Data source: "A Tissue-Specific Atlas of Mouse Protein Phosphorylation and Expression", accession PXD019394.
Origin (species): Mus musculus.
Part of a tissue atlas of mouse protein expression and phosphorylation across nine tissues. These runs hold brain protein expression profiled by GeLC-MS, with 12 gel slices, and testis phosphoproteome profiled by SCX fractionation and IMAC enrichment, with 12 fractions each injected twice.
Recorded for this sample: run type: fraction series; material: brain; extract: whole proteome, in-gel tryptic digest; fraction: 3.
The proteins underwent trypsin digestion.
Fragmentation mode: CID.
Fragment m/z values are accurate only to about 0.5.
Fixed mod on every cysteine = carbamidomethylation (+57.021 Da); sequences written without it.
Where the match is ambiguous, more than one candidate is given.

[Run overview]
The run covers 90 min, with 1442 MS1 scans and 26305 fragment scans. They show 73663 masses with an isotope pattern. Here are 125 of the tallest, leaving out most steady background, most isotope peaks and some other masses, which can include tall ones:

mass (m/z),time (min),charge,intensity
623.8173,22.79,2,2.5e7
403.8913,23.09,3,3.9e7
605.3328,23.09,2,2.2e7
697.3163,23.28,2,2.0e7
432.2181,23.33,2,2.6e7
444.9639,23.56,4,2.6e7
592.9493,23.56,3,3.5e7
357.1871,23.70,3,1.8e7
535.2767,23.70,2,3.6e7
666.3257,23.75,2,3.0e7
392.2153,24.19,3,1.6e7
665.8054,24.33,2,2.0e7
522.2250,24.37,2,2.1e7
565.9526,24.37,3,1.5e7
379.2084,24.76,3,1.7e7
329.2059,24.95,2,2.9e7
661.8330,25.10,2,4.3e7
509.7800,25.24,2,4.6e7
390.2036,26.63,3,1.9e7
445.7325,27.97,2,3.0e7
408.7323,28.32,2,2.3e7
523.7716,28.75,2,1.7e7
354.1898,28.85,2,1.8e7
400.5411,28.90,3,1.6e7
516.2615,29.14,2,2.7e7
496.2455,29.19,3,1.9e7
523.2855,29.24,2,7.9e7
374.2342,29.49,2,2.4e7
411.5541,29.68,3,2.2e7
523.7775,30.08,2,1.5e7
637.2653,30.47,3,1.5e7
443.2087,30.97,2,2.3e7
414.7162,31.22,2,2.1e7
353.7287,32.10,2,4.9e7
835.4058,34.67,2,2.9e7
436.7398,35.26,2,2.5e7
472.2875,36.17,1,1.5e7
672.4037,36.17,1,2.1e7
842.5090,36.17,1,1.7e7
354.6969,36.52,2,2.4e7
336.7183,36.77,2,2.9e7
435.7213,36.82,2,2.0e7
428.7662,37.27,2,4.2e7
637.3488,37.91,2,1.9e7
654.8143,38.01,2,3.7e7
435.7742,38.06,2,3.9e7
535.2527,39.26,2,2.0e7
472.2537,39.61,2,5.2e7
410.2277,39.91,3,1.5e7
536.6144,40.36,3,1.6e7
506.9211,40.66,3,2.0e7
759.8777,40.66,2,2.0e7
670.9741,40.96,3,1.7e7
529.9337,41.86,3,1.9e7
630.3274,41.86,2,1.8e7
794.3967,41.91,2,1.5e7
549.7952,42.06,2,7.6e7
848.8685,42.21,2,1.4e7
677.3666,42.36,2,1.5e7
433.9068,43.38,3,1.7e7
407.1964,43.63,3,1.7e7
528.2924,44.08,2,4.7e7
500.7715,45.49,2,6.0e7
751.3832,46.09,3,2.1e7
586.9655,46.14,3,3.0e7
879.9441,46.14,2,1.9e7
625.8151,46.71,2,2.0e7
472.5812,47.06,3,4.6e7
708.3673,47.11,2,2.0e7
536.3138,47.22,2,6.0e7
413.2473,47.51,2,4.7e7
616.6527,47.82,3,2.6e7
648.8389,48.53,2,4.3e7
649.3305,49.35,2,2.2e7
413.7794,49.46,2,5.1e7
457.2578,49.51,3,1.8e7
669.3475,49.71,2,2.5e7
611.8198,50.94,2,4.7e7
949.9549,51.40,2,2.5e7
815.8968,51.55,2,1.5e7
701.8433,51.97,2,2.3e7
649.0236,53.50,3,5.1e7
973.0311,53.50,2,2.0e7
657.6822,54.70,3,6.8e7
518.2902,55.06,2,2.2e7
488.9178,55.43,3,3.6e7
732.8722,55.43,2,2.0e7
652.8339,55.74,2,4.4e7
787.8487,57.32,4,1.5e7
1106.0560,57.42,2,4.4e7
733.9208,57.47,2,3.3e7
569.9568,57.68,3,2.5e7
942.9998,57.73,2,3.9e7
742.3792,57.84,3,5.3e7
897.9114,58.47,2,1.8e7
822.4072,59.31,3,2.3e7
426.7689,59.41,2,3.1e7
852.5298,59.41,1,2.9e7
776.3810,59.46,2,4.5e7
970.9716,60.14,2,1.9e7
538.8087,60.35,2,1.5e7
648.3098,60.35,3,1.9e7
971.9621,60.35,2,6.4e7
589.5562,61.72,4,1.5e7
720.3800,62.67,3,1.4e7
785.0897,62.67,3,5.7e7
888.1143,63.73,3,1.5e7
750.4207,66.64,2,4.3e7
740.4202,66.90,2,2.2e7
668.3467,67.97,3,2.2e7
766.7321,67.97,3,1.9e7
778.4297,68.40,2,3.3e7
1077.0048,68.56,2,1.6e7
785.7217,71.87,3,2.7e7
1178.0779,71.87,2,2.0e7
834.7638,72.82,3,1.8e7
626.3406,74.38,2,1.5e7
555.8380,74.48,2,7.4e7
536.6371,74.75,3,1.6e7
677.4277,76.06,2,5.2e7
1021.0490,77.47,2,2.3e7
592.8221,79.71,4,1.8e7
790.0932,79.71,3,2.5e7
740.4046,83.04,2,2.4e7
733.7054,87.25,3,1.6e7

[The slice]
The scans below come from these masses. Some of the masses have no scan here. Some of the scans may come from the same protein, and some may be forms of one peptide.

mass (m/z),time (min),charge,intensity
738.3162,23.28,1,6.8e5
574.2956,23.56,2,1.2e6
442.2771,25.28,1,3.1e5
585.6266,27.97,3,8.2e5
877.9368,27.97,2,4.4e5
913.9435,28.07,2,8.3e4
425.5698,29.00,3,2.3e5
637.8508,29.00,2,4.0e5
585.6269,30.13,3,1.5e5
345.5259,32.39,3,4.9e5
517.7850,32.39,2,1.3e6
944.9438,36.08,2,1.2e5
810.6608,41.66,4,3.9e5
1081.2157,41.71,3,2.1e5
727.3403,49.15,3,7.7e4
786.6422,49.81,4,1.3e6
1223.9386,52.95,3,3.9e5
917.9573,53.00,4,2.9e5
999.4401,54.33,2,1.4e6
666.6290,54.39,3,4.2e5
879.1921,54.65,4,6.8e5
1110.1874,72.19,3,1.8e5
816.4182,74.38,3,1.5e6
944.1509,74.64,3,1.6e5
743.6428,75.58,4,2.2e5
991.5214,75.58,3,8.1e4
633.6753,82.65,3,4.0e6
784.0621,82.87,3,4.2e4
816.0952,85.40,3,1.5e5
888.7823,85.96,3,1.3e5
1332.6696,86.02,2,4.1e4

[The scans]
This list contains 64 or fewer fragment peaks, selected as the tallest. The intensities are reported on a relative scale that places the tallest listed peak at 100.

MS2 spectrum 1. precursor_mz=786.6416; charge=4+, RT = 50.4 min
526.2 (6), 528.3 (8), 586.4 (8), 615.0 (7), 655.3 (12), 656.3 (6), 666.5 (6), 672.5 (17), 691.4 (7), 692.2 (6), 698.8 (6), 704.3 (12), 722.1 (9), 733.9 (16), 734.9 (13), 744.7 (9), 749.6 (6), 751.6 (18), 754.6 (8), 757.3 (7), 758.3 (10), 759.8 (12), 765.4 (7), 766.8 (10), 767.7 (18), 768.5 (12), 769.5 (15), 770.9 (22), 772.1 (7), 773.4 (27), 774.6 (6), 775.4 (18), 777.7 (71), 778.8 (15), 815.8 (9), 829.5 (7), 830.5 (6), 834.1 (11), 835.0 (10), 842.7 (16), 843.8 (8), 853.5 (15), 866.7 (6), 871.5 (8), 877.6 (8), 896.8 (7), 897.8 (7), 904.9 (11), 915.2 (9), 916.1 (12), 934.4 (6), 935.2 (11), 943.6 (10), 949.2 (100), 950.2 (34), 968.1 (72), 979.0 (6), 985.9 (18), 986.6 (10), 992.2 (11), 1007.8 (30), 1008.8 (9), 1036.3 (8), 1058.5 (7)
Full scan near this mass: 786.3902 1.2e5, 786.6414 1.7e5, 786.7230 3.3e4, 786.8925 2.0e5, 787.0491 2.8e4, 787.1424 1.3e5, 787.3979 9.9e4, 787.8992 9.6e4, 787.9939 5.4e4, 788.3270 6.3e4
Best match: not identified

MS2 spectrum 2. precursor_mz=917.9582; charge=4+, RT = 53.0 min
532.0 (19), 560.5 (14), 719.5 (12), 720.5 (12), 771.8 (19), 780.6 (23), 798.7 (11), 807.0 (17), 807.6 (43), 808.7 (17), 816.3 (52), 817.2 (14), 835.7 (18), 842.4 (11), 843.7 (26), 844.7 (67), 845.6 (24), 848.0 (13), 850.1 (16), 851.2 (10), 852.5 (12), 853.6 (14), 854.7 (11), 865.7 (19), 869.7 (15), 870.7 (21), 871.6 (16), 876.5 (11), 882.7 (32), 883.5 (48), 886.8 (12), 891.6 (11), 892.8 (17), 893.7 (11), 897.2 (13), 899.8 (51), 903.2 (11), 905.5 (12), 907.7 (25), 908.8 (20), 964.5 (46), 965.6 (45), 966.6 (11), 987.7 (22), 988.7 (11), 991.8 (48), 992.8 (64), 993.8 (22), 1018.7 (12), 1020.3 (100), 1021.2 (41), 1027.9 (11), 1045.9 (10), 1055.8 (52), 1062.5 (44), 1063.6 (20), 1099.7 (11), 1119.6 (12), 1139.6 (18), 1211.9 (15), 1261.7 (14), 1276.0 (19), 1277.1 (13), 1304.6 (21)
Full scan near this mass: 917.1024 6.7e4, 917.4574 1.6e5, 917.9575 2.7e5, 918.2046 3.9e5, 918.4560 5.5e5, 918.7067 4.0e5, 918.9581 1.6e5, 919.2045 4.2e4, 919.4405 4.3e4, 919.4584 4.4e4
Best match: HGAPSAPGALQPLTSSSAGPAQPGNVAGAGPGPTEGFTEK
Reliability: 90%
Peak labels:
y10^2: 532.0
y11^2: 560.5
b17^2: 780.6
b18^2: 816.3
b19^2: 844.7
y19^2: 907.7
b11: 987.7
b11 iso1: 988.7
y21^2: 991.8
b22^2: 992.8
y22^2: 1020.3
y23^2: 1055.8
y10: 1062.5
y10 iso1: 1063.6
y11: 1119.6
b27^2: 1211.9
b29^2: 1276.0
b30^2: 1304.6

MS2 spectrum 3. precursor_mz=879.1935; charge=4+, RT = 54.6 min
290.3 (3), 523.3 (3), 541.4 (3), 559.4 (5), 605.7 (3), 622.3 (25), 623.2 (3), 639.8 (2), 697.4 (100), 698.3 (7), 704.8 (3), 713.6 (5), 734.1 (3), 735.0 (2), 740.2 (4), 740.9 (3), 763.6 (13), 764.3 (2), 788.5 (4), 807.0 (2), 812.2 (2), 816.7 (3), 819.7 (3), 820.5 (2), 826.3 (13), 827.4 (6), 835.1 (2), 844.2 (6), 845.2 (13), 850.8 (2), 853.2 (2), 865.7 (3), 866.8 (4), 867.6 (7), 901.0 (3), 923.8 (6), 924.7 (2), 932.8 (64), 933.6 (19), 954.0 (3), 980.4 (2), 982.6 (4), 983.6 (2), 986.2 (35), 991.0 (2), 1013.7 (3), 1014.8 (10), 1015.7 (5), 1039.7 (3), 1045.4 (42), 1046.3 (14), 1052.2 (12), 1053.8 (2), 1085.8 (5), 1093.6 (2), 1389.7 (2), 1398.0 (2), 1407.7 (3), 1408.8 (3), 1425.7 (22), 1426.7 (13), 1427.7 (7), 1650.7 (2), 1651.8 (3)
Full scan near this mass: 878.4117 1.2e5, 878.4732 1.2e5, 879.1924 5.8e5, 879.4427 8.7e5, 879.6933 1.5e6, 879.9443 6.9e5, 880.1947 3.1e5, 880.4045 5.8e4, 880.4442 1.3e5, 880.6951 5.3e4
Best match: TASTPTPPQTGGSLEPQPN(deam)GESPQVAVIIRPDDR
Reliability: 80%
Runners-up: TASTPTPPQTGGSLEPQPNGESPQ(deam)VAVIIRPDDR (confidence 5%)
The site of the modification is ambiguous.
Peak labels (best match):
y2: 290.3
b6-H2O: 541.4
b6: 559.4
y17^3: 622.3
y19^3: 697.4
y20^3: 740.2
b17^2 or y15^2: 826.3
y24^3: 845.2
y17^2: 932.8
b10: 982.6
y28^3: 986.2
b11: 1039.7
y19^2: 1045.4
y30^3: 1052.2
b15-H2O: 1407.7
b15: 1425.7
b15 iso1: 1426.7
b17: 1650.7
y15: 1651.8

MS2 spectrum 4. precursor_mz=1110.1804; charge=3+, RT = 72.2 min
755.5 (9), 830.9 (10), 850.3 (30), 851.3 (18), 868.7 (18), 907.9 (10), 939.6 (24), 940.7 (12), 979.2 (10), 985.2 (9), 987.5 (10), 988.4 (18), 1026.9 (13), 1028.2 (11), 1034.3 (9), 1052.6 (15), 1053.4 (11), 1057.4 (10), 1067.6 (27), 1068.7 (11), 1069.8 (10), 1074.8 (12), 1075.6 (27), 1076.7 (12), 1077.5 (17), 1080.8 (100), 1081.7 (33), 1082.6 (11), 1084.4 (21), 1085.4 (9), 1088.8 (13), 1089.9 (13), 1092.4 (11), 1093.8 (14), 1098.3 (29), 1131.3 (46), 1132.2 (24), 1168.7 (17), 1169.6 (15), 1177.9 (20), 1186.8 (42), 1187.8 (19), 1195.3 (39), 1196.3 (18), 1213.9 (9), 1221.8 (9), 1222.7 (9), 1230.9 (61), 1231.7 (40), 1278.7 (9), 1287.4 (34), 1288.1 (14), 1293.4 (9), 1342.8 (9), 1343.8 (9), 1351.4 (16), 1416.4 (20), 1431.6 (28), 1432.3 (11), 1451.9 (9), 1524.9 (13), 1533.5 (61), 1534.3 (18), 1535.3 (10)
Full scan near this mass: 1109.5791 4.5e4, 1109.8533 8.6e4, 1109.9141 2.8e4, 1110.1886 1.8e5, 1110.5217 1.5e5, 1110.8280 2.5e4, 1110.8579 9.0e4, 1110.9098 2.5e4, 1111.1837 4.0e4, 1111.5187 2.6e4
Best match: LLEAAEQLAQTGECDPEEIYQAAHQ(deam)LEDR
Reliability: 70%
Runners-up: LLEAAEQLAQTGECDPEEIYQ(deam)AAHQLEDR (confidence 20%)
The site of the modification is ambiguous.
Peak labels (best match):
b7: 755.5
b8: 868.7
b9: 939.6
y16^2: 988.4
y17^2: 1052.6
b10: 1067.6
y18^2: 1080.8
b20^2: 1131.3
b11: 1168.7
b11 iso1: 1169.6
b21^2: 1195.3
b22^2: 1230.9
y22^2: 1287.4
y24^2: 1416.4
y25^2: 1451.9

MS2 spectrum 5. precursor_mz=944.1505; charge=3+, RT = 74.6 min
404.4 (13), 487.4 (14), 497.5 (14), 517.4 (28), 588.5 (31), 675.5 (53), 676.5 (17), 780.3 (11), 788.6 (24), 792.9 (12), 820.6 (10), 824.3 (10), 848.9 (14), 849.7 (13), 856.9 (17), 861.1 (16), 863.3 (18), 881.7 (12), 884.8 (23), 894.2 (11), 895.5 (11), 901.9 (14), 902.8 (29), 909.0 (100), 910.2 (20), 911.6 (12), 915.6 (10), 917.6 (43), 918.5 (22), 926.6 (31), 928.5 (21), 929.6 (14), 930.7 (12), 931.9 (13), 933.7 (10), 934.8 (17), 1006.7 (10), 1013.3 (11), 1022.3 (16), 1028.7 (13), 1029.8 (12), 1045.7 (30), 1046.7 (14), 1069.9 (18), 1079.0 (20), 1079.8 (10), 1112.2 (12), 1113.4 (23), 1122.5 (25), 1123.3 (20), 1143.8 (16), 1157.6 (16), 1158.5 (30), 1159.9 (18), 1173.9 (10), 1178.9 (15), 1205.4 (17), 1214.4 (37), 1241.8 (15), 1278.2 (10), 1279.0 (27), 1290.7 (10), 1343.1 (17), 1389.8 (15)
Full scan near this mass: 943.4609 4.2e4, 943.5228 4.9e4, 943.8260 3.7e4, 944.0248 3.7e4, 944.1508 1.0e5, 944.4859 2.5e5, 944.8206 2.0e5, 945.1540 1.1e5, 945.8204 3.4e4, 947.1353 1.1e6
Best match: LESSKPPGDVDM(ox)SLSLLQEISALQEK
Reliability: 99%
Peak labels:
y3: 404.4
y4: 517.4
y5: 588.5
y6: 675.5
y6 iso1: 676.5
y7: 788.6
b9: 911.6
y8: 917.6
y8 iso1: 918.5
b19-H2O^2: 1013.3
b19^2: 1022.3
y9: 1045.7
b21^2: 1122.5
y21^2: 1143.8
b23-H2O^2: 1205.4
b23^2: 1214.4
b24^2: 1278.2
b25^2: 1343.1

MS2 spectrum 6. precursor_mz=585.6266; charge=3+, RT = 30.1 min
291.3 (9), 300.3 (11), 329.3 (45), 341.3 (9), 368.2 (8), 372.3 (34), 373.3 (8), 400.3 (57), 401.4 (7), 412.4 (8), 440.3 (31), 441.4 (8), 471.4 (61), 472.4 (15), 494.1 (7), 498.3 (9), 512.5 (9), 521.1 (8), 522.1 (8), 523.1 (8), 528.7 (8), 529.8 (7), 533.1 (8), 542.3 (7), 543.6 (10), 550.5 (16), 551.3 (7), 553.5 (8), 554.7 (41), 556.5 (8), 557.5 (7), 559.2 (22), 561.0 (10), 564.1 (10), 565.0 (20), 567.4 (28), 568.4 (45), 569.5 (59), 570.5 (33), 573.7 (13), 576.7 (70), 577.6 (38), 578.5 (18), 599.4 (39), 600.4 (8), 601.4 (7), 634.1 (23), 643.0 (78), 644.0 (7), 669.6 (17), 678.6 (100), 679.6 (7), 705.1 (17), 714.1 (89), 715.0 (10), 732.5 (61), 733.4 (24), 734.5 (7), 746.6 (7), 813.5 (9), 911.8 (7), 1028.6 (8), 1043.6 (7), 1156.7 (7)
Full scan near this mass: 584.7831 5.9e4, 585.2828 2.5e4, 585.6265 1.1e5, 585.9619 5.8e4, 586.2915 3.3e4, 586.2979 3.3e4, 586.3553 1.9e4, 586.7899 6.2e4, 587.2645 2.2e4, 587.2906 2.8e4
Best match: KVQAEDEAN(deam)GLQAAPGR
Reliability: 80%
Runners-up: KVQ(deam)AEDEANGLQAAPGR (confidence 5%)
The site of the modification is ambiguous.
Peak labels (best match):
y6^2: 300.3
y3: 329.3
y4: 400.3
y4 iso1: 401.4
y5: 471.4
y5 iso1: 472.4
b9^2: 494.1
b5: 556.5
y6: 599.4
b12-H2O^2: 634.1
b12^2: 643.0
b13-H2O^2: 669.6
b13^2: 678.6
b14-H2O^2: 705.1
b14^2: 714.1
b10: 1043.6
b11: 1156.7

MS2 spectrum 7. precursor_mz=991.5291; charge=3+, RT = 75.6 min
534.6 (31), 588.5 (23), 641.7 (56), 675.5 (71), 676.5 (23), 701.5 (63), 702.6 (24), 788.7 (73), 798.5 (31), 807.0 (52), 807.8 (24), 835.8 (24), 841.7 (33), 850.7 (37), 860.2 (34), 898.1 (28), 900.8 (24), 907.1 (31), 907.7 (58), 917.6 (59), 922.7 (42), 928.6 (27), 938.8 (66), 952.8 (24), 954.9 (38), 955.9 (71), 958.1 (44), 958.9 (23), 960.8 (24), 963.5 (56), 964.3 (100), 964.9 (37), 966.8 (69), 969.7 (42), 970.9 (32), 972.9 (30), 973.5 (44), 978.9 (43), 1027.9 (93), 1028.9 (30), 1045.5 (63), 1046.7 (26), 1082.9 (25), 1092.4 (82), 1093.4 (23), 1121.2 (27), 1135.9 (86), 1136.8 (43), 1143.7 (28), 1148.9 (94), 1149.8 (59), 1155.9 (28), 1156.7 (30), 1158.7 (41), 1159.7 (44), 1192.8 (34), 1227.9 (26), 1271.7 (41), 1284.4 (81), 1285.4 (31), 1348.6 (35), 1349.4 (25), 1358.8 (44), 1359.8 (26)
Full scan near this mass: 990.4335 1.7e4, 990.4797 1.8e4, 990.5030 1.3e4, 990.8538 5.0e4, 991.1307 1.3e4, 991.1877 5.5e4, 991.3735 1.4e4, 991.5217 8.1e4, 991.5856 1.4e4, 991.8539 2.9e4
Best match: RLESSKPPGDVDMSLSLLQEISALQEK picked at isotope +2
Reliability: 95%
Peak labels:
b10^2: 534.6
y5: 588.5
b12^2: 641.7
y6: 675.5
y6 iso1: 676.5
b6: 701.5
b6 iso1: 702.6
y7: 788.7
b7: 798.5
b15^2: 807.0
b16^2: 850.7
b17-H2O^2: 898.1
b17^2: 907.1
y8: 917.6
y17^2 or b9: 952.8
b18^2: 963.5
b19^2: 1027.9
y9: 1045.5
y9 iso1: 1046.7
b20^2: 1092.4
y21^2: 1135.9
b21^2: 1148.9
y10: 1158.7
b23^2: 1227.9
y11: 1271.7
b24^2: 1284.4
b25^2: 1348.6
y12: 1358.8
y12 iso1: 1359.8

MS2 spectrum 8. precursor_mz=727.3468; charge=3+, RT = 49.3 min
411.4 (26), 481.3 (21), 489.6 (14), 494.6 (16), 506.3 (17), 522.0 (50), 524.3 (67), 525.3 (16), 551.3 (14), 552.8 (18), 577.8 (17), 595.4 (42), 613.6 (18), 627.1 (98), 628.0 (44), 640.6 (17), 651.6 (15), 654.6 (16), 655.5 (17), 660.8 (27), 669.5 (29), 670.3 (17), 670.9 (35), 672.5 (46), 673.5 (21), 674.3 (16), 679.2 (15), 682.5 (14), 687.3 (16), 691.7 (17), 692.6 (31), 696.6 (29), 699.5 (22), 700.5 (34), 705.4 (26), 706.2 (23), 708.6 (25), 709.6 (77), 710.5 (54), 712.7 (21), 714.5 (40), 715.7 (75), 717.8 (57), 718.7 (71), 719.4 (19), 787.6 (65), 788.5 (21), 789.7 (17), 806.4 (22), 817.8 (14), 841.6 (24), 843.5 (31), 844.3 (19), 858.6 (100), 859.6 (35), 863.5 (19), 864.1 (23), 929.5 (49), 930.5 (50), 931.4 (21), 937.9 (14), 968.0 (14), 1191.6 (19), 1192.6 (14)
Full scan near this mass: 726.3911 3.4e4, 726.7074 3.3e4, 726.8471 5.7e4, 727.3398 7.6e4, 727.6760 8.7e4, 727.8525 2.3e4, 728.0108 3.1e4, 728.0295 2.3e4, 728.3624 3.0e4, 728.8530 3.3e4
Best match: APN(deam)GPSPIATASGQSEYGFAEK
Reliability: 65%
Runners-up: APNGPSPIATASGQSEYGFAEK picked at isotope +1 (confidence 5%); something else (confidence 30%)
Deamidation and a 13C precursor both add about 1 Da.
Peak labels (best match):
b12-H2O^2: 524.3
y5: 551.3
b15^2: 669.5
y6: 714.5
b9: 806.4
y7: 843.5
y8: 930.5
y8 iso1: 931.4

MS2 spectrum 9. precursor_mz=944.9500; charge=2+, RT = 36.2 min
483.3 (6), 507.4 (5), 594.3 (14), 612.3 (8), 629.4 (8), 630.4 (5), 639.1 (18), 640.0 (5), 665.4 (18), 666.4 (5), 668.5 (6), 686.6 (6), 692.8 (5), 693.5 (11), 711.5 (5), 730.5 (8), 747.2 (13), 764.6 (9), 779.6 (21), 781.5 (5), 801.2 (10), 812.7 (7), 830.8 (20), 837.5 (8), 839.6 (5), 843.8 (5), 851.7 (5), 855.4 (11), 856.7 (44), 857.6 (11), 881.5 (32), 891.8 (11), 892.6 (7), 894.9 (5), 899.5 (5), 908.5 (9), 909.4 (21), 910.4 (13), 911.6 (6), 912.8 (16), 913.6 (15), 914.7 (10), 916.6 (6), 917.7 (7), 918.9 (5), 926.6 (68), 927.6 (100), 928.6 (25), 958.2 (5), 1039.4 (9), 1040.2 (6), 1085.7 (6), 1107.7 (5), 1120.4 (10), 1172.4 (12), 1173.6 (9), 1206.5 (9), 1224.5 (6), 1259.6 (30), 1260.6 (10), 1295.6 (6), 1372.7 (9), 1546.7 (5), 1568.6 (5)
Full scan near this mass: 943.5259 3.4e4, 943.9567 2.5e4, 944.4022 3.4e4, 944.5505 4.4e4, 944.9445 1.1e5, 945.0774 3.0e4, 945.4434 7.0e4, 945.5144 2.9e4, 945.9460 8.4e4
Best match: SPSASSLSSM(ox)SSVASSVSSK
Reliability: 99%
Peak labels:
y5: 507.4
y6: 594.3
b7-H2O: 612.3
y7: 665.4
y7 iso1: 666.4
y15^2: 730.5
y8: 764.6
y9: 851.7
y11: 1085.7
y12: 1172.4
y12 iso1: 1173.6
b13-H2O: 1206.5
b13: 1224.5
y13: 1259.6
y13 iso1: 1260.6
b14: 1295.6
y14: 1372.7
y16: 1546.7
b17: 1568.6

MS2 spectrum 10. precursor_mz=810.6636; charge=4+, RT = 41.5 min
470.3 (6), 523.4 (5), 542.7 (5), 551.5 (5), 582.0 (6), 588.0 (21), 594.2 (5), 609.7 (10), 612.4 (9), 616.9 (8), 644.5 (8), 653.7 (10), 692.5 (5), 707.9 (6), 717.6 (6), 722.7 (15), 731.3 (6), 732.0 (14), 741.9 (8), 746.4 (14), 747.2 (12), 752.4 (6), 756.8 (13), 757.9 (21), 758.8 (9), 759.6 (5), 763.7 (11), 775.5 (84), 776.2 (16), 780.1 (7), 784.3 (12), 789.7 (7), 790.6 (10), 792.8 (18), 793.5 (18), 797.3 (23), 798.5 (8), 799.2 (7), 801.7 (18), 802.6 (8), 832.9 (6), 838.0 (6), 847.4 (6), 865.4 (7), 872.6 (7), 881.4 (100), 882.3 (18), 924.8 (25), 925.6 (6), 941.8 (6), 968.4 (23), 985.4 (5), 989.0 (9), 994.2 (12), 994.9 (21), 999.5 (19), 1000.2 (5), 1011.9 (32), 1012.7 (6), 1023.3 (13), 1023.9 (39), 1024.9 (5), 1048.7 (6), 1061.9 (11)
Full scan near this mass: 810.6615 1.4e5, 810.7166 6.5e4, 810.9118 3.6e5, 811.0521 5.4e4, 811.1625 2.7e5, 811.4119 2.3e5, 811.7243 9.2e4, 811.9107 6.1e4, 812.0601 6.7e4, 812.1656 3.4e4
Best match: TASPLSTAAATM(ox)VSSSPATPSNIPHKPSQSTAK
Reliability: 90%
Peak labels:
b5: 470.3
y18^3: 616.9
y14^2: 746.4
y23^3: 790.6
y17^2: 881.4
y18^2: 924.8
y20^2: 1011.9
b22^2: 1023.9

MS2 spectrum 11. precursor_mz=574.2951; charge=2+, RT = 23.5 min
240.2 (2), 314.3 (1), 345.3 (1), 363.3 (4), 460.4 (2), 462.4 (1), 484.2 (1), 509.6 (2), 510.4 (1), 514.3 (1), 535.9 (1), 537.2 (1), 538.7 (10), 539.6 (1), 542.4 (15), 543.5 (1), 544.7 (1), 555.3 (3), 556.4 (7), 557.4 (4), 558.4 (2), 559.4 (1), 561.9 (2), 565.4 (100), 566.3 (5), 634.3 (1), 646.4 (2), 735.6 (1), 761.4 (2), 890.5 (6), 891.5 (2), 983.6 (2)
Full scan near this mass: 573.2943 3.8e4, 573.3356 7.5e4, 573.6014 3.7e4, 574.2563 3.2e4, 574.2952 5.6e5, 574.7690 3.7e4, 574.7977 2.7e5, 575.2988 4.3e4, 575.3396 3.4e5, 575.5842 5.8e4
Best match: EKEDSLEAVK
Reliability: 99%
Peak labels:
y9^2: 509.6
y5-NH3: 542.4
y5-NH3 iso1: 543.5
prec-H2O^2: 565.4
y6: 646.4
y7: 761.4
y8: 890.5
y8 iso1: 891.5

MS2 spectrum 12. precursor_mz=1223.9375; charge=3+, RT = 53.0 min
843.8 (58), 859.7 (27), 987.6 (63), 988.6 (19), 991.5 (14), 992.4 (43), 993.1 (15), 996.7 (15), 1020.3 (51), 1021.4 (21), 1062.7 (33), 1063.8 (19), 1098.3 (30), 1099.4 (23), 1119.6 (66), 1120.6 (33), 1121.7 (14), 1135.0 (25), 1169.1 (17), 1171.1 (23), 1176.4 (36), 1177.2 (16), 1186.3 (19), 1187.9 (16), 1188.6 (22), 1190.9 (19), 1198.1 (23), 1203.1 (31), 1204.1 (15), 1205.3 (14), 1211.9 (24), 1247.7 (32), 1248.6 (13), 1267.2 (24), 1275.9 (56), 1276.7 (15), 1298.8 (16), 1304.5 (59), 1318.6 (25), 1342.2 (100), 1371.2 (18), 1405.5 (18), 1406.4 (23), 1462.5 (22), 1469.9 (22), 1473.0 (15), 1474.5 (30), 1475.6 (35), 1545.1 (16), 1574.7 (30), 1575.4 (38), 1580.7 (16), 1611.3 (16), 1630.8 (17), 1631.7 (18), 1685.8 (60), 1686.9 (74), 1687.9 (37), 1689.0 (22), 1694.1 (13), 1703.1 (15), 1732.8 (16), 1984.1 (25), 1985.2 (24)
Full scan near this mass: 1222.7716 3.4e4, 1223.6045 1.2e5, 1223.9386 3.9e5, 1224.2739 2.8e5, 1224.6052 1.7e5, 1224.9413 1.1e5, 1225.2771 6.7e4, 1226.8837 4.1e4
Compared with scan 2, the neutral mass is about 0.99 Da heavier. Recurring here: scan 2's b11, b30^2, y10, y11 and y22^2.
Best match: HGAPSAPGALQPLTSSSAGPAQPGN(deam)VAGAGPGPTEGFTEK
Reliability: 55%
Runners-up: HGAPSAPGALQPLTSSSAGPAQPGNVAGAGPGPTEGFTEK picked at isotope +1 (confidence 20%); HGAPSAPGALQPLTSSSAGPAQ(deam)PGNVAGAGPGPTEGFTEK (confidence 5%); something else (confidence 20%)
Peak labels (best match):
b10: 859.7
b11: 987.6
b11 iso1: 988.6
y21^2 or b22^2: 992.4
y22^2: 1020.3
y10: 1062.7
y10 iso1: 1063.8
y11: 1119.6
y11 iso1: 1120.6
y13: 1247.7
y13 iso1: 1248.6
b29-H2O^2: 1267.2
b14: 1298.8
b30^2: 1304.5
y14: 1318.6
y29^2: 1342.2
y30^2: 1406.4
b16: 1473.0
y34^2: 1575.4
y35^2: 1611.3
b18: 1630.8
b18 iso1: 1631.7
y18: 1686.9
y37-H2O^2: 1694.1
y37^2: 1703.1
b22: 1984.1
b22 iso1: 1985.2

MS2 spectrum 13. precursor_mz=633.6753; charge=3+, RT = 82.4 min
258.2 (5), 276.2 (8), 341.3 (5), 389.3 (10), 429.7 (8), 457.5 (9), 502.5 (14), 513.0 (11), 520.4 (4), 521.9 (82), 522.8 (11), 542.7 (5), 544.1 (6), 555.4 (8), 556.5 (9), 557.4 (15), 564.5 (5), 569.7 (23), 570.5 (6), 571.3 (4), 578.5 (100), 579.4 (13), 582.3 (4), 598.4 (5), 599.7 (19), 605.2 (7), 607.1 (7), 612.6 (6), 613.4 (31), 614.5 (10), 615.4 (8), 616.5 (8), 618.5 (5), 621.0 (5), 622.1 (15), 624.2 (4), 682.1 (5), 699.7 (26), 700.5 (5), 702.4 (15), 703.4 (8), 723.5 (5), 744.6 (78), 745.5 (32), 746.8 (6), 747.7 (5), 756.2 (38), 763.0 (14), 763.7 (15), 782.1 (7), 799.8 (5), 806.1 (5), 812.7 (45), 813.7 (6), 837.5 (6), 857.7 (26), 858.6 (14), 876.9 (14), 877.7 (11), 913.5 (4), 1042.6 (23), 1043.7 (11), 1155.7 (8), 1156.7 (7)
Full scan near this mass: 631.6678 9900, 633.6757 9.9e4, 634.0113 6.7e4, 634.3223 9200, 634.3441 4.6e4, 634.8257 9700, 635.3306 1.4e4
Best match: no peptide assigned

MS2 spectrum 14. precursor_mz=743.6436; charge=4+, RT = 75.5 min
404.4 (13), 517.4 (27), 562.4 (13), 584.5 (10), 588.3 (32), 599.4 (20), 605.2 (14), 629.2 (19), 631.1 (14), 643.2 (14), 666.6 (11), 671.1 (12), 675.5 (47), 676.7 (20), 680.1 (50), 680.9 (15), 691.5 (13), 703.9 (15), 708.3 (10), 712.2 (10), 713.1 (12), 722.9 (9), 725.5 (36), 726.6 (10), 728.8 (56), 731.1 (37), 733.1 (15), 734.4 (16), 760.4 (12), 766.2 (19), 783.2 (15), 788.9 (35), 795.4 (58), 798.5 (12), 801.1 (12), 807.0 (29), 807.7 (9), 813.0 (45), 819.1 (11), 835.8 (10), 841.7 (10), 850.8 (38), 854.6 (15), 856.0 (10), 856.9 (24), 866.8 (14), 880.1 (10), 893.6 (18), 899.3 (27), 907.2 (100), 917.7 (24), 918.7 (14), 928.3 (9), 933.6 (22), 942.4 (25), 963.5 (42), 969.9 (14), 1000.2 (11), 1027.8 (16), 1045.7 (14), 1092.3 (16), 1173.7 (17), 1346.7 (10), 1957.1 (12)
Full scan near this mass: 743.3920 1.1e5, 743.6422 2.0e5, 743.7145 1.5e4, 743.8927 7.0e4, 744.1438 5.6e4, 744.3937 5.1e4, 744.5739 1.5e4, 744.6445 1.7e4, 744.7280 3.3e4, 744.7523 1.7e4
Best match: RLESSKPPGDVDMSLSLLQEISALQEK picked at isotope +1
Reliability: 99%
Peak labels:
y3: 404.4
y4: 517.4
y5: 588.3
b17^3: 605.2
y6: 675.5
y12^2: 680.1
b20^3: 728.8
b22^3: 795.4
b7: 798.5
b15^2: 807.0
b23^3: 819.1
b16-H2O^2: 841.7
b16^2: 850.8
b24^3: 856.9
b17^2: 907.2
y8: 917.7
y8 iso1: 918.7
b26^3: 942.4
b18^2: 963.5
b19^2: 1027.8
y9: 1045.7
b20^2: 1092.3

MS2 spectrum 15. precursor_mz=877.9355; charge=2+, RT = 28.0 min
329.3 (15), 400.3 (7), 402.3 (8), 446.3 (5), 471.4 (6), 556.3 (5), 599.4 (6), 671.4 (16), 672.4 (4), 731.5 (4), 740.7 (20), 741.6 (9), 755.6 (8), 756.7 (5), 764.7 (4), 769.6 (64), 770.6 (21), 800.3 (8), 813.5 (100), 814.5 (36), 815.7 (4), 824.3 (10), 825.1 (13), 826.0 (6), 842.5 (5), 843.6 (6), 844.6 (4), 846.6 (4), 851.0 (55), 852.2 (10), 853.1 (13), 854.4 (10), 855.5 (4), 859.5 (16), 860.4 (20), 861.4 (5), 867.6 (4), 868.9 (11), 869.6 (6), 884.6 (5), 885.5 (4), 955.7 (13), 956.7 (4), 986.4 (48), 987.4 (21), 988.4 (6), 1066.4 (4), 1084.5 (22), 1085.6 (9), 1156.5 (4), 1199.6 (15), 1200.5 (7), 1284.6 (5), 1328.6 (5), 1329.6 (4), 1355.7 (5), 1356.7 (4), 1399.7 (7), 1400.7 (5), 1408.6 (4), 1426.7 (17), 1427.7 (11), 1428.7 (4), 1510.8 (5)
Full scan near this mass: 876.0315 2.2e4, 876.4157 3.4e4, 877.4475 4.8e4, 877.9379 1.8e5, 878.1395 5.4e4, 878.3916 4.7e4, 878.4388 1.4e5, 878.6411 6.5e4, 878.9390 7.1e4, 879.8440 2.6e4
Best match: KVQAEDEAN(deam)GLQAAPGR
Reliability: 99%
Peak labels:
y3: 329.3
y4: 400.3
y5: 471.4
b5: 556.3
y6: 599.4
b6: 671.4
b6 iso1: 672.4
y15-H2O^2: 755.6
y15^2: 764.7
y8: 769.6
y8 iso1: 770.6
b7: 800.3
b8-NH3: 854.4
b8-NH3 iso1: 855.5
prec-H2O^2: 868.9
y9: 884.6
y10: 955.7
y10 iso1: 956.7
b9: 986.4
b9 iso1: 987.4
y11-H2O: 1066.4
y11: 1084.5
y11 iso1: 1085.6
b11: 1156.5
y12: 1199.6
y12 iso1: 1200.5
b12: 1284.6
y13: 1328.6
y13 iso1: 1329.6
b13: 1355.7
b13 iso1: 1356.7
y14: 1399.7
y14 iso1: 1400.7
b14-H2O: 1408.6
b14: 1426.7
b14 iso1: 1427.7
y15-NH3: 1510.8

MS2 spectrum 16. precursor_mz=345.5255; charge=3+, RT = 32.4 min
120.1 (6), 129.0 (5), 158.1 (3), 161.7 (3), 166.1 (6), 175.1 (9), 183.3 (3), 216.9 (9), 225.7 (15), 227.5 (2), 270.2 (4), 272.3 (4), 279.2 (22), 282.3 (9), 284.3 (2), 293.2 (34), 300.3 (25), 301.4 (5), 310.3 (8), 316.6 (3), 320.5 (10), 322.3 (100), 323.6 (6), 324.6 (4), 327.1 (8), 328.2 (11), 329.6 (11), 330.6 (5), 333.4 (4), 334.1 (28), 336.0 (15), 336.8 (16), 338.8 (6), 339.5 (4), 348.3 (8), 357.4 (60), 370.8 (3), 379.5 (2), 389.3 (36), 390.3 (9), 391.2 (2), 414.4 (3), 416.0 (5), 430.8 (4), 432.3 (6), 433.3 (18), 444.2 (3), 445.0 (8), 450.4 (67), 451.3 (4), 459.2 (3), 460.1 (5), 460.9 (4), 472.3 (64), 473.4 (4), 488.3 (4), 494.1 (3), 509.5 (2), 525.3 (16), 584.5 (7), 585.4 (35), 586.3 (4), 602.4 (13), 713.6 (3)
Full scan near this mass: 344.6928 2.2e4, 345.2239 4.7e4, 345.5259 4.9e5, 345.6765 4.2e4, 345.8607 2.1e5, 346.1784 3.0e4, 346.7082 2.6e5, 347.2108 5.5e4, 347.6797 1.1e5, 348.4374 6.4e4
Best match: KVEDLQFR
Reliability: 99%
Peak labels:
F immonium: 120.1
y1: 175.1
y3^2: 225.7
y4^2: 282.3
b5^2: 293.2
y2: 322.3
b6-H2O^2: 348.3
b3 or b6^2: 357.4
b7^2: 430.8
y3-NH3: 433.3
y3: 450.4
y3 iso1: 451.3
b4: 472.3
b4 iso1: 473.4
b5: 585.4
b5 iso1: 586.3
b6: 713.6

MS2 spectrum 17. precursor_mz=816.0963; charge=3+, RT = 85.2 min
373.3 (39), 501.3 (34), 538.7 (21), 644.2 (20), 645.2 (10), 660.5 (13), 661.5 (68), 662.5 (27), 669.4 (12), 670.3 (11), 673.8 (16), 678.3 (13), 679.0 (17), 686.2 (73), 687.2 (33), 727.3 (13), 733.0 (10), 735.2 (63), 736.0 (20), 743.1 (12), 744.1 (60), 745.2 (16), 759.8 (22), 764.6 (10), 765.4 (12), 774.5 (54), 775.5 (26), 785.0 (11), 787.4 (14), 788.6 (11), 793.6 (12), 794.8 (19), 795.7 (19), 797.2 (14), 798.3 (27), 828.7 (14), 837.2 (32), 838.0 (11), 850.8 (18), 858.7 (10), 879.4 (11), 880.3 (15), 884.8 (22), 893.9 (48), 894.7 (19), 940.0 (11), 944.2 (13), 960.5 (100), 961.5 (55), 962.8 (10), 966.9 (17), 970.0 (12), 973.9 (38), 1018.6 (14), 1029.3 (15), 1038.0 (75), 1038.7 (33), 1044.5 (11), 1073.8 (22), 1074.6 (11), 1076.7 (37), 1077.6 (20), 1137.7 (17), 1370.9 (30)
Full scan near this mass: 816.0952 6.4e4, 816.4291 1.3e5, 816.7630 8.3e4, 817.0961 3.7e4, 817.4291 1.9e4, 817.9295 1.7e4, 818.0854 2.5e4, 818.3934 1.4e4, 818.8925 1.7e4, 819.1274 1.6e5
Best match: GRPVSFVDAFPLSIWICQPTR
Reliability: 99%
Peak labels:
y3: 373.3
y4: 501.3
b10^2: 538.7
b12^2: 644.2
y5: 661.5
y5 iso1: 662.5
y11^2: 686.2
b14-H2O^2: 735.2
b14^2: 744.1
y12^2: 759.8
y6: 774.5
y6 iso1: 775.5
b15^2: 837.2
b8: 858.7
b16^2: 893.9
y7: 960.5
y7 iso1: 961.5
b17^2: 973.9
b18^2: 1038.0
y8: 1073.8
y8 iso1: 1074.6
b10: 1076.7
b10 iso1: 1077.6
y11: 1370.9

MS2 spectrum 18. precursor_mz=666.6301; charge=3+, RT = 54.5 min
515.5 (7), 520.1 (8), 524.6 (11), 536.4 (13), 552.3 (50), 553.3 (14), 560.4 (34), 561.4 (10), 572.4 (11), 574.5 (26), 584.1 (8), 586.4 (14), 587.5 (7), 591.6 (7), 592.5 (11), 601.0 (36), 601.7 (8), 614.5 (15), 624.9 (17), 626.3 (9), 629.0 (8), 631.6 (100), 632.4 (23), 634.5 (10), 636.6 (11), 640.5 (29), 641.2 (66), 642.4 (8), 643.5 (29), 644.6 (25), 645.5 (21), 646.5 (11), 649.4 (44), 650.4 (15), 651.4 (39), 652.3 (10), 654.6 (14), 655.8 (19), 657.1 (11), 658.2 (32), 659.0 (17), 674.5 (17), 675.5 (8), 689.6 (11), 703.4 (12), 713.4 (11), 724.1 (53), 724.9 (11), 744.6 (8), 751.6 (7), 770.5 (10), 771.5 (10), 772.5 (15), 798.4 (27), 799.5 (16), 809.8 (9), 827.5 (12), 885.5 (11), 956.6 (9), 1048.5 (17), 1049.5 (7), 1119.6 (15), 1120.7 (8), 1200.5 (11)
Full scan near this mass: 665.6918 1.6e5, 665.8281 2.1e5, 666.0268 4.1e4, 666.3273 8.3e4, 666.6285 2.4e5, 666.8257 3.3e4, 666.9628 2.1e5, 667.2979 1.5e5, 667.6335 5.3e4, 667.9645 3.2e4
Best match: ASGPPSSETQEEFVDDFR
Reliability: 90%
Peak labels:
b11^2: 536.4
y4: 552.3
y4 iso1: 553.3
b12-H2O^2: 591.6
b12^2: 601.0
y10^2: 643.5
y5: 651.4
y5 iso1: 652.3
b13^2: 674.5
b8: 713.4
b14^2: 724.1
y12^2: 751.6
y6: 798.4
y6 iso1: 799.5
b12: 1200.5

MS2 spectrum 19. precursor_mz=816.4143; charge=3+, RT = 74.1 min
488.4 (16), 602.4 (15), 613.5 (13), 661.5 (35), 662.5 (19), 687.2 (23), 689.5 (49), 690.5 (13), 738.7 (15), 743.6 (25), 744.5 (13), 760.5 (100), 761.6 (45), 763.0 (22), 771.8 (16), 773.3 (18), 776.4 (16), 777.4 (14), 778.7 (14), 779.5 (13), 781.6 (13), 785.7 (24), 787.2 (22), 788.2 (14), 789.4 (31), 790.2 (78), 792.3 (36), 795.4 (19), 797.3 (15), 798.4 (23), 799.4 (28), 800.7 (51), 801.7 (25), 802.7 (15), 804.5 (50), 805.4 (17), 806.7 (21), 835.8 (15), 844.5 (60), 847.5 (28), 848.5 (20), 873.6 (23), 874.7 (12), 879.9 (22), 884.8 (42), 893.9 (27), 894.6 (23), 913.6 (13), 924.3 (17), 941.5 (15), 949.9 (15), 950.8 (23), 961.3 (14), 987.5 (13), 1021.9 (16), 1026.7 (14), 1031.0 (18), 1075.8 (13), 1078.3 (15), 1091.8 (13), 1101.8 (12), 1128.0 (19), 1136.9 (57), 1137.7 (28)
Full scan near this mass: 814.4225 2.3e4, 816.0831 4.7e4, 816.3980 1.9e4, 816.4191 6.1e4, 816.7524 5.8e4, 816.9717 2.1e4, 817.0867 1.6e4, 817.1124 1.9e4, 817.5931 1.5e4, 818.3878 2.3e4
Best match: VFDWIDANLN(deam)EQQIASNTLVR
Reliability: 40%
Runners-up: VFDWIDANLNEQ(deam)QIASNTLVR (confidence 25%); VFDWIDANLNEQQ(deam)IASNTLVR (confidence 15%); VFDWIDAN(deam)LNEQQIASNTLVR (confidence 10%)
The site of the modification is ambiguous.
Peak labels (best match):
y4: 488.4
y5: 602.4
b5: 661.5
b5 iso1: 662.5
y6: 689.5
y6 iso1: 690.5
y7: 760.5
y7 iso1: 761.6
b6: 776.4
y14^2: 800.7
b14^2: 844.5
b7: 847.5
y8: 873.6
y8 iso1: 874.7
y17^2: 950.8
b18^2: 1031.0
b20^2: 1136.9

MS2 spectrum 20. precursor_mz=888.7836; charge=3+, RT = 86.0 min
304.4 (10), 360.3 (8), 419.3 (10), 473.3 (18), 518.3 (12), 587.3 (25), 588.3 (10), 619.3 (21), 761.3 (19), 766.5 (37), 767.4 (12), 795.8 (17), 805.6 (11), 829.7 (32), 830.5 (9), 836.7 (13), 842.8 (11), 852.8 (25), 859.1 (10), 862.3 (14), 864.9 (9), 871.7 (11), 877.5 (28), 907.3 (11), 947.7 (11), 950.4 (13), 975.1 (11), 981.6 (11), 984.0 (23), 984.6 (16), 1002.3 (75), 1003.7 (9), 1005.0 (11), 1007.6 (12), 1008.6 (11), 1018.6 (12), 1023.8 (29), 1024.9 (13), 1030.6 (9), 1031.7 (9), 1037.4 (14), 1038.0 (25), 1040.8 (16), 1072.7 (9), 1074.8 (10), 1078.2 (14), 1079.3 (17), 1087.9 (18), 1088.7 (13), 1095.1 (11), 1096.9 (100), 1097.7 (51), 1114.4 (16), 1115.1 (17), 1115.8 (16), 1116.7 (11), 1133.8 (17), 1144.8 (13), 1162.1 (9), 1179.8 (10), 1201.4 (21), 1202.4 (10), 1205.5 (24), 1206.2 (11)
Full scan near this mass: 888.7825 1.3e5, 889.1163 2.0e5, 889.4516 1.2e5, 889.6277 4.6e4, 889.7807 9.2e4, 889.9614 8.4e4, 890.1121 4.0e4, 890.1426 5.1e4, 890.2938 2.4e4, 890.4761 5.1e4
Best match: DFPIPSPNLYSQLNALQFTVDER
Reliability: 99%
Peak labels:
y2: 304.4
b3: 360.3
y3: 419.3
b4: 473.3
y4: 518.3
y5: 619.3
y13^2: 761.3
y6: 766.5
y6 iso1: 767.4
b15^2: 829.7
y14^2: 842.8
b9: 981.6
y8: 1007.6
b18^2: 1023.8
y19^2: 1096.9

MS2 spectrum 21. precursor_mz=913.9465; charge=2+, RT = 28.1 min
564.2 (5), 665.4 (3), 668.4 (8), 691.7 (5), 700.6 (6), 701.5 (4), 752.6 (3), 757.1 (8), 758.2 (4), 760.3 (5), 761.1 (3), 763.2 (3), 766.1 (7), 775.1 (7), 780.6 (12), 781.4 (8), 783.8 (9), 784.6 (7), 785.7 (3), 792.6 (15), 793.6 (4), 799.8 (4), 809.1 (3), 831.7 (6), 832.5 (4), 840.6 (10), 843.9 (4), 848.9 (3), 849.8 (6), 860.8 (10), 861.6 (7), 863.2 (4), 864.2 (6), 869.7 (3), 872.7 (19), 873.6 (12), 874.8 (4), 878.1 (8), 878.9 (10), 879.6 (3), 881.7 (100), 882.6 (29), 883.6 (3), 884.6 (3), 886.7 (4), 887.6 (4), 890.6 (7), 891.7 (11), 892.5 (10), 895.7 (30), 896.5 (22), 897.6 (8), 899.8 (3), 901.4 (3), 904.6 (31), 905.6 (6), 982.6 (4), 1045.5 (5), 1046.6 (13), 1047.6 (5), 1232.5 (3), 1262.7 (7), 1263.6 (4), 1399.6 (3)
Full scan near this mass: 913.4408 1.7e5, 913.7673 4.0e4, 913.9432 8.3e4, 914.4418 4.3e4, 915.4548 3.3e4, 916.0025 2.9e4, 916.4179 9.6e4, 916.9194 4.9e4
Best match: LEAIHTDHQGEM(ox)TSLK picked at isotope +1
Reliability: 99%
Peak labels:
b5: 564.2
b6: 665.4
b7: 780.6
y14^2: 792.6
b15^2: 840.6
prec-H2O^2: 904.6
b9: 1045.5
y9: 1046.6
y9 iso1: 1047.6
y11: 1262.7
y11 iso1: 1263.6
y12: 1399.6

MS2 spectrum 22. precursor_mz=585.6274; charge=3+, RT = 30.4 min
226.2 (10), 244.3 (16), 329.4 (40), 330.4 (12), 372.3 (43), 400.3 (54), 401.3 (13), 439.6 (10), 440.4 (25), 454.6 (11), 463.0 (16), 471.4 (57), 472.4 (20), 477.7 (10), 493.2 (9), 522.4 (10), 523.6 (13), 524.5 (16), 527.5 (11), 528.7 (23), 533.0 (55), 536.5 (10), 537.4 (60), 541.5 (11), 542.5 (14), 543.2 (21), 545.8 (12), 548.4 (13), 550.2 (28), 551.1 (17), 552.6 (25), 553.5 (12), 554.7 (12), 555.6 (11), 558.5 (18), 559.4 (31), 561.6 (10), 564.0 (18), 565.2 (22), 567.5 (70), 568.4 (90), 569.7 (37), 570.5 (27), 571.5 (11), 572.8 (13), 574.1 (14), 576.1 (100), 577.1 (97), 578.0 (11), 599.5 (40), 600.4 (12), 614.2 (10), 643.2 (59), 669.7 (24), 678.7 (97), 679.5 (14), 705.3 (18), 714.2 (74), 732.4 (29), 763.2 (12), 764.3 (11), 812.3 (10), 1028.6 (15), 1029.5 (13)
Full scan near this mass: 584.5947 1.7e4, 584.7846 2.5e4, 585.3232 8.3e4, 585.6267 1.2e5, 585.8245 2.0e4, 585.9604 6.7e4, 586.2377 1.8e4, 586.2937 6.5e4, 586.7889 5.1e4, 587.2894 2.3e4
Best match: KVQAEDEAN(deam)GLQAAPGR
Reliability: 45%
Runners-up: KVQ(deam)AEDEANGLQAAPGR (confidence 5%); something else (confidence 50%)
The site of the modification is ambiguous.
Peak labels (best match):
y3: 329.4
y4: 400.3
y4 iso1: 401.3
y5: 471.4
y5 iso1: 472.4
b10^2: 522.4
y11^2: 543.2
y6: 599.5
b12^2: 643.2
b13^2: 678.7
b14^2: 714.2

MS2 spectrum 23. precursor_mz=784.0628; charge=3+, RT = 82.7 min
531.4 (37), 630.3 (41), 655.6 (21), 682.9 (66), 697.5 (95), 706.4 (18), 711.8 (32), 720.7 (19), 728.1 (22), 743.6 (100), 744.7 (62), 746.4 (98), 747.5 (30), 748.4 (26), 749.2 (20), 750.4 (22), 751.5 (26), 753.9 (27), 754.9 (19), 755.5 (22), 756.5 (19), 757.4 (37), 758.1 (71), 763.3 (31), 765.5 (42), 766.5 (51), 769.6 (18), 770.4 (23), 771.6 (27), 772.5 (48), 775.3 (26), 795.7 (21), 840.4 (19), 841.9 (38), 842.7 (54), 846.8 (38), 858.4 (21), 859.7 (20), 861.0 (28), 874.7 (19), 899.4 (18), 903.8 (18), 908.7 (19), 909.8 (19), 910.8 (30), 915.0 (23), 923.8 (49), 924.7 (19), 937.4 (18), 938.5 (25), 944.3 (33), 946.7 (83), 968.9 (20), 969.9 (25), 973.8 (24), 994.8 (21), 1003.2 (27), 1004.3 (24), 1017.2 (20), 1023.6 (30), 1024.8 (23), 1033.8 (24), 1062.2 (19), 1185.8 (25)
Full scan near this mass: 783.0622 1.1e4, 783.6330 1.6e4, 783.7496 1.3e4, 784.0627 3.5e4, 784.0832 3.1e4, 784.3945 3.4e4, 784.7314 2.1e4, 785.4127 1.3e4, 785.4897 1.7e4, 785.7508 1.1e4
Best match: AQESQQM(ox)IDFLNSVIVDLQR
Reliability: 90%
Peak labels:
y4: 531.4
y5: 630.3
b12^2: 711.8
y6: 743.6
y6 iso1: 744.7
y13^2: 766.5
y14^2: 840.4
y7: 842.7
b15^2: 861.0
b16^2: 910.8

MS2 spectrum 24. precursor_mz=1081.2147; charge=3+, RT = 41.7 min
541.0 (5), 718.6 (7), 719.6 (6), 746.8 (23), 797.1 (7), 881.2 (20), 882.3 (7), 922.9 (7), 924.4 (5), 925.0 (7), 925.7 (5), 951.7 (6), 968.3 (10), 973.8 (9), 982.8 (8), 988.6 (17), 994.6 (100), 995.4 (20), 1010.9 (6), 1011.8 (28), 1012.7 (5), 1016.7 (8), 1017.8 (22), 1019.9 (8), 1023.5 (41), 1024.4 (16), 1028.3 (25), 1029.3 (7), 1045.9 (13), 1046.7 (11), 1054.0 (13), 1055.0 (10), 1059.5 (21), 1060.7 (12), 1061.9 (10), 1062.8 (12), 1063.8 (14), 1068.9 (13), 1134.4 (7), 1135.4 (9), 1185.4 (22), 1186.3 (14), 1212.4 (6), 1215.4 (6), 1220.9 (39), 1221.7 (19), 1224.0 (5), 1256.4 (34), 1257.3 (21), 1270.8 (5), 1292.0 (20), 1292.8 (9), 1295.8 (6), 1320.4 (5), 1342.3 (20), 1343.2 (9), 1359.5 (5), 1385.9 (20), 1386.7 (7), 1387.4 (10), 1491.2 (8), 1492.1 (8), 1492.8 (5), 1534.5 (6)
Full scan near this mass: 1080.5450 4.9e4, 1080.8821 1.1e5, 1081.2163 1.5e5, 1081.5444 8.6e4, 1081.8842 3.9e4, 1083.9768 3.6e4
Best match: TASPLSTAAATM(ox)VSSSPATPSN(deam)IPHKPSQSTAK picked at isotope +1
Reliability: 60%
Runners-up: TASPLSTAAATM(ox)VSSSPATPSNIPHKPSQSTAK picked at isotope +2 (confidence 25%); something else (confidence 15%)
Deamidation and a 13C precursor both add about 1 Da.
Peak labels (best match):
y10^2: 541.0
y7: 718.6
y18^2: 925.0
y30^3: 994.6
y31^3: 1023.5
y21^2: 1061.9
y22^2: 1135.4
y23^2: 1185.4
y24^2: 1220.9
y25^2: 1256.4
y26^2: 1292.0
y30^2: 1491.2
y14: 1492.8

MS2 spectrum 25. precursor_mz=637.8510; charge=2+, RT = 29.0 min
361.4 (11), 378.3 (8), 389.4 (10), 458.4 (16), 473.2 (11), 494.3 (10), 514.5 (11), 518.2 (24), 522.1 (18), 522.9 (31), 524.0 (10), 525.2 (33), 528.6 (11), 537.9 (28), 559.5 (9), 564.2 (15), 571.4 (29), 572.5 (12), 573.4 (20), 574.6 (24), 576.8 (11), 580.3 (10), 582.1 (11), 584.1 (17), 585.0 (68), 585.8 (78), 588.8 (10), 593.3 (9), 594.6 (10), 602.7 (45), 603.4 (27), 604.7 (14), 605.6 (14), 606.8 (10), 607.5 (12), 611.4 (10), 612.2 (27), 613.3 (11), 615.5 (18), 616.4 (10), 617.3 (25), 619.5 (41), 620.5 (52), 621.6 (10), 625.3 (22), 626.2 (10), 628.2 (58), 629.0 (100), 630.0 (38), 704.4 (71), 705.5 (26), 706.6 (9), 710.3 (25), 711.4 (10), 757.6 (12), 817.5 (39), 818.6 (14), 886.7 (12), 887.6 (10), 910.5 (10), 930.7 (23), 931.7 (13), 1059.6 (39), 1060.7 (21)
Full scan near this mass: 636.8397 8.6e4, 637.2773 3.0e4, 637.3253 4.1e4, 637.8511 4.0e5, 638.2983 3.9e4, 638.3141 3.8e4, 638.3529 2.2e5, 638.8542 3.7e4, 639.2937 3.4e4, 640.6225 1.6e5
Best match: SKELLSVENQK
Reliability: 99%
Peak labels:
y3: 389.4
b4: 458.4
y4: 518.2
b5: 571.4
b5 iso1: 572.5
y10^2: 594.6
y5: 617.3
prec-H2O^2: 629.0
y6: 704.4
y6 iso1: 705.5
b7: 757.6
y7: 817.5
y7 iso1: 818.6
y8: 930.7
y8 iso1: 931.7
y9: 1059.6
y9 iso1: 1060.7

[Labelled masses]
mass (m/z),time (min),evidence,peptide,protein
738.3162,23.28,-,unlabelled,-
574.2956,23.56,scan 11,EKEDSLEAVK,Clip1
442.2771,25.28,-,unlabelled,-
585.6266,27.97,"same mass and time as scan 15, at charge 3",KVQAEDEAN(deam)GLQAAPGR,Clip1
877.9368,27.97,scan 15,KVQAEDEAN(deam)GLQAAPGR,Clip1
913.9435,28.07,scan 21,LEAIHTDHQGEM(ox)TSLK picked at isotope +1,Clip1
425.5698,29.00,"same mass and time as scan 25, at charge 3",SKELLSVENQK,Clip1
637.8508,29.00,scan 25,SKELLSVENQK,Clip1
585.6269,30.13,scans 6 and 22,KVQAEDEAN(deam)GLQAAPGR (site uncertain),Clip1
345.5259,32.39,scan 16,KVEDLQFR,Clip1 (or a close relative)
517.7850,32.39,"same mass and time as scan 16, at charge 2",KVEDLQFR,Clip1 (or a close relative)
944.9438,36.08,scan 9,SPSASSLSSM(ox)SSVASSVSSK,Clip1
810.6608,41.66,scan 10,TASPLSTAAATM(ox)VSSSPATPSNIPHKPSQSTAK,Clip1
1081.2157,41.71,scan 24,TASPLSTAAATM(ox)VSSSPATPSN(deam)IPHKPSQSTAK picked at isotope +1 (uncertain),Clip1
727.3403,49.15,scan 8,APN(deam)GPSPIATASGQSEYGFAEK (uncertain),"Bltp3b, if the peptide is right"
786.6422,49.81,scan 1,unlabelled,-
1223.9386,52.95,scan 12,HGAPSAPGALQPLTSSSAGPAQPGN(deam)VAGAGPGPTEGFTEK (modification uncertain),Zswim8
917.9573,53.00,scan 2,HGAPSAPGALQPLTSSSAGPAQPGNVAGAGPGPTEGFTEK,Zswim8
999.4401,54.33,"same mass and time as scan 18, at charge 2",ASGPPSSETQEEFVDDFR,Clip1
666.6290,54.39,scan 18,ASGPPSSETQEEFVDDFR,Clip1
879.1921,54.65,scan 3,TASTPTPPQTGGSLEPQPN(deam)GESPQVAVIIRPDDR (site uncertain),Eif4g1
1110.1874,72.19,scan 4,LLEAAEQLAQTGECDPEEIYQAAHQ(deam)LEDR (site uncertain),Trio
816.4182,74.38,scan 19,VFDWIDANLN(deam)EQQIASNTLVR (site uncertain),Eif4g1
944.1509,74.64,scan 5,LESSKPPGDVDM(ox)SLSLLQEISALQEK,Clip1
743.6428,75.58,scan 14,RLESSKPPGDVDMSLSLLQEISALQEK picked at isotope +1,Clip1
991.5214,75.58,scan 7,RLESSKPPGDVDMSLSLLQEISALQEK picked at isotope +2,Clip1
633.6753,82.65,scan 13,unlabelled,-
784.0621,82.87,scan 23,AQESQQM(ox)IDFLNSVIVDLQR,a variant or close relative of Clip1
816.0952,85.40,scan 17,GRPVSFVDAFPLSIWICQPTR,Bltp3b
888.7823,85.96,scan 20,DFPIPSPNLYSQLNALQFTVDER,Bltp3b
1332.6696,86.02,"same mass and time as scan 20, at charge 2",DFPIPSPNLYSQLNALQFTVDER,Bltp3b

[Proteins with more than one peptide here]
- Scans 3 and 19: 2 peptides of Eukaryotic translation initiation factor 4 gamma 1 (Eif4g1, Q6NZJ6). These scans cover residues 209-242 and 1460-1480 of its 1600 residues.
- Scans 5, 6, 7, 9, 10, 11, 14, 15, 16, 18, 21, 23, 24 and 25: 11 peptides of CAP-Gly domain-containing linker protein 1 (Clip1, Q922J3) or of its close relatives. Scan 22 may belong here too.
- Scans 17 and 20: 2 peptides of Bridge-like lipid transfer protein family member 3B (Bltp3b, A2RSJ4). These scans cover residues 514-536 and 713-733 of its 1457 residues. Scan 8 may belong here too.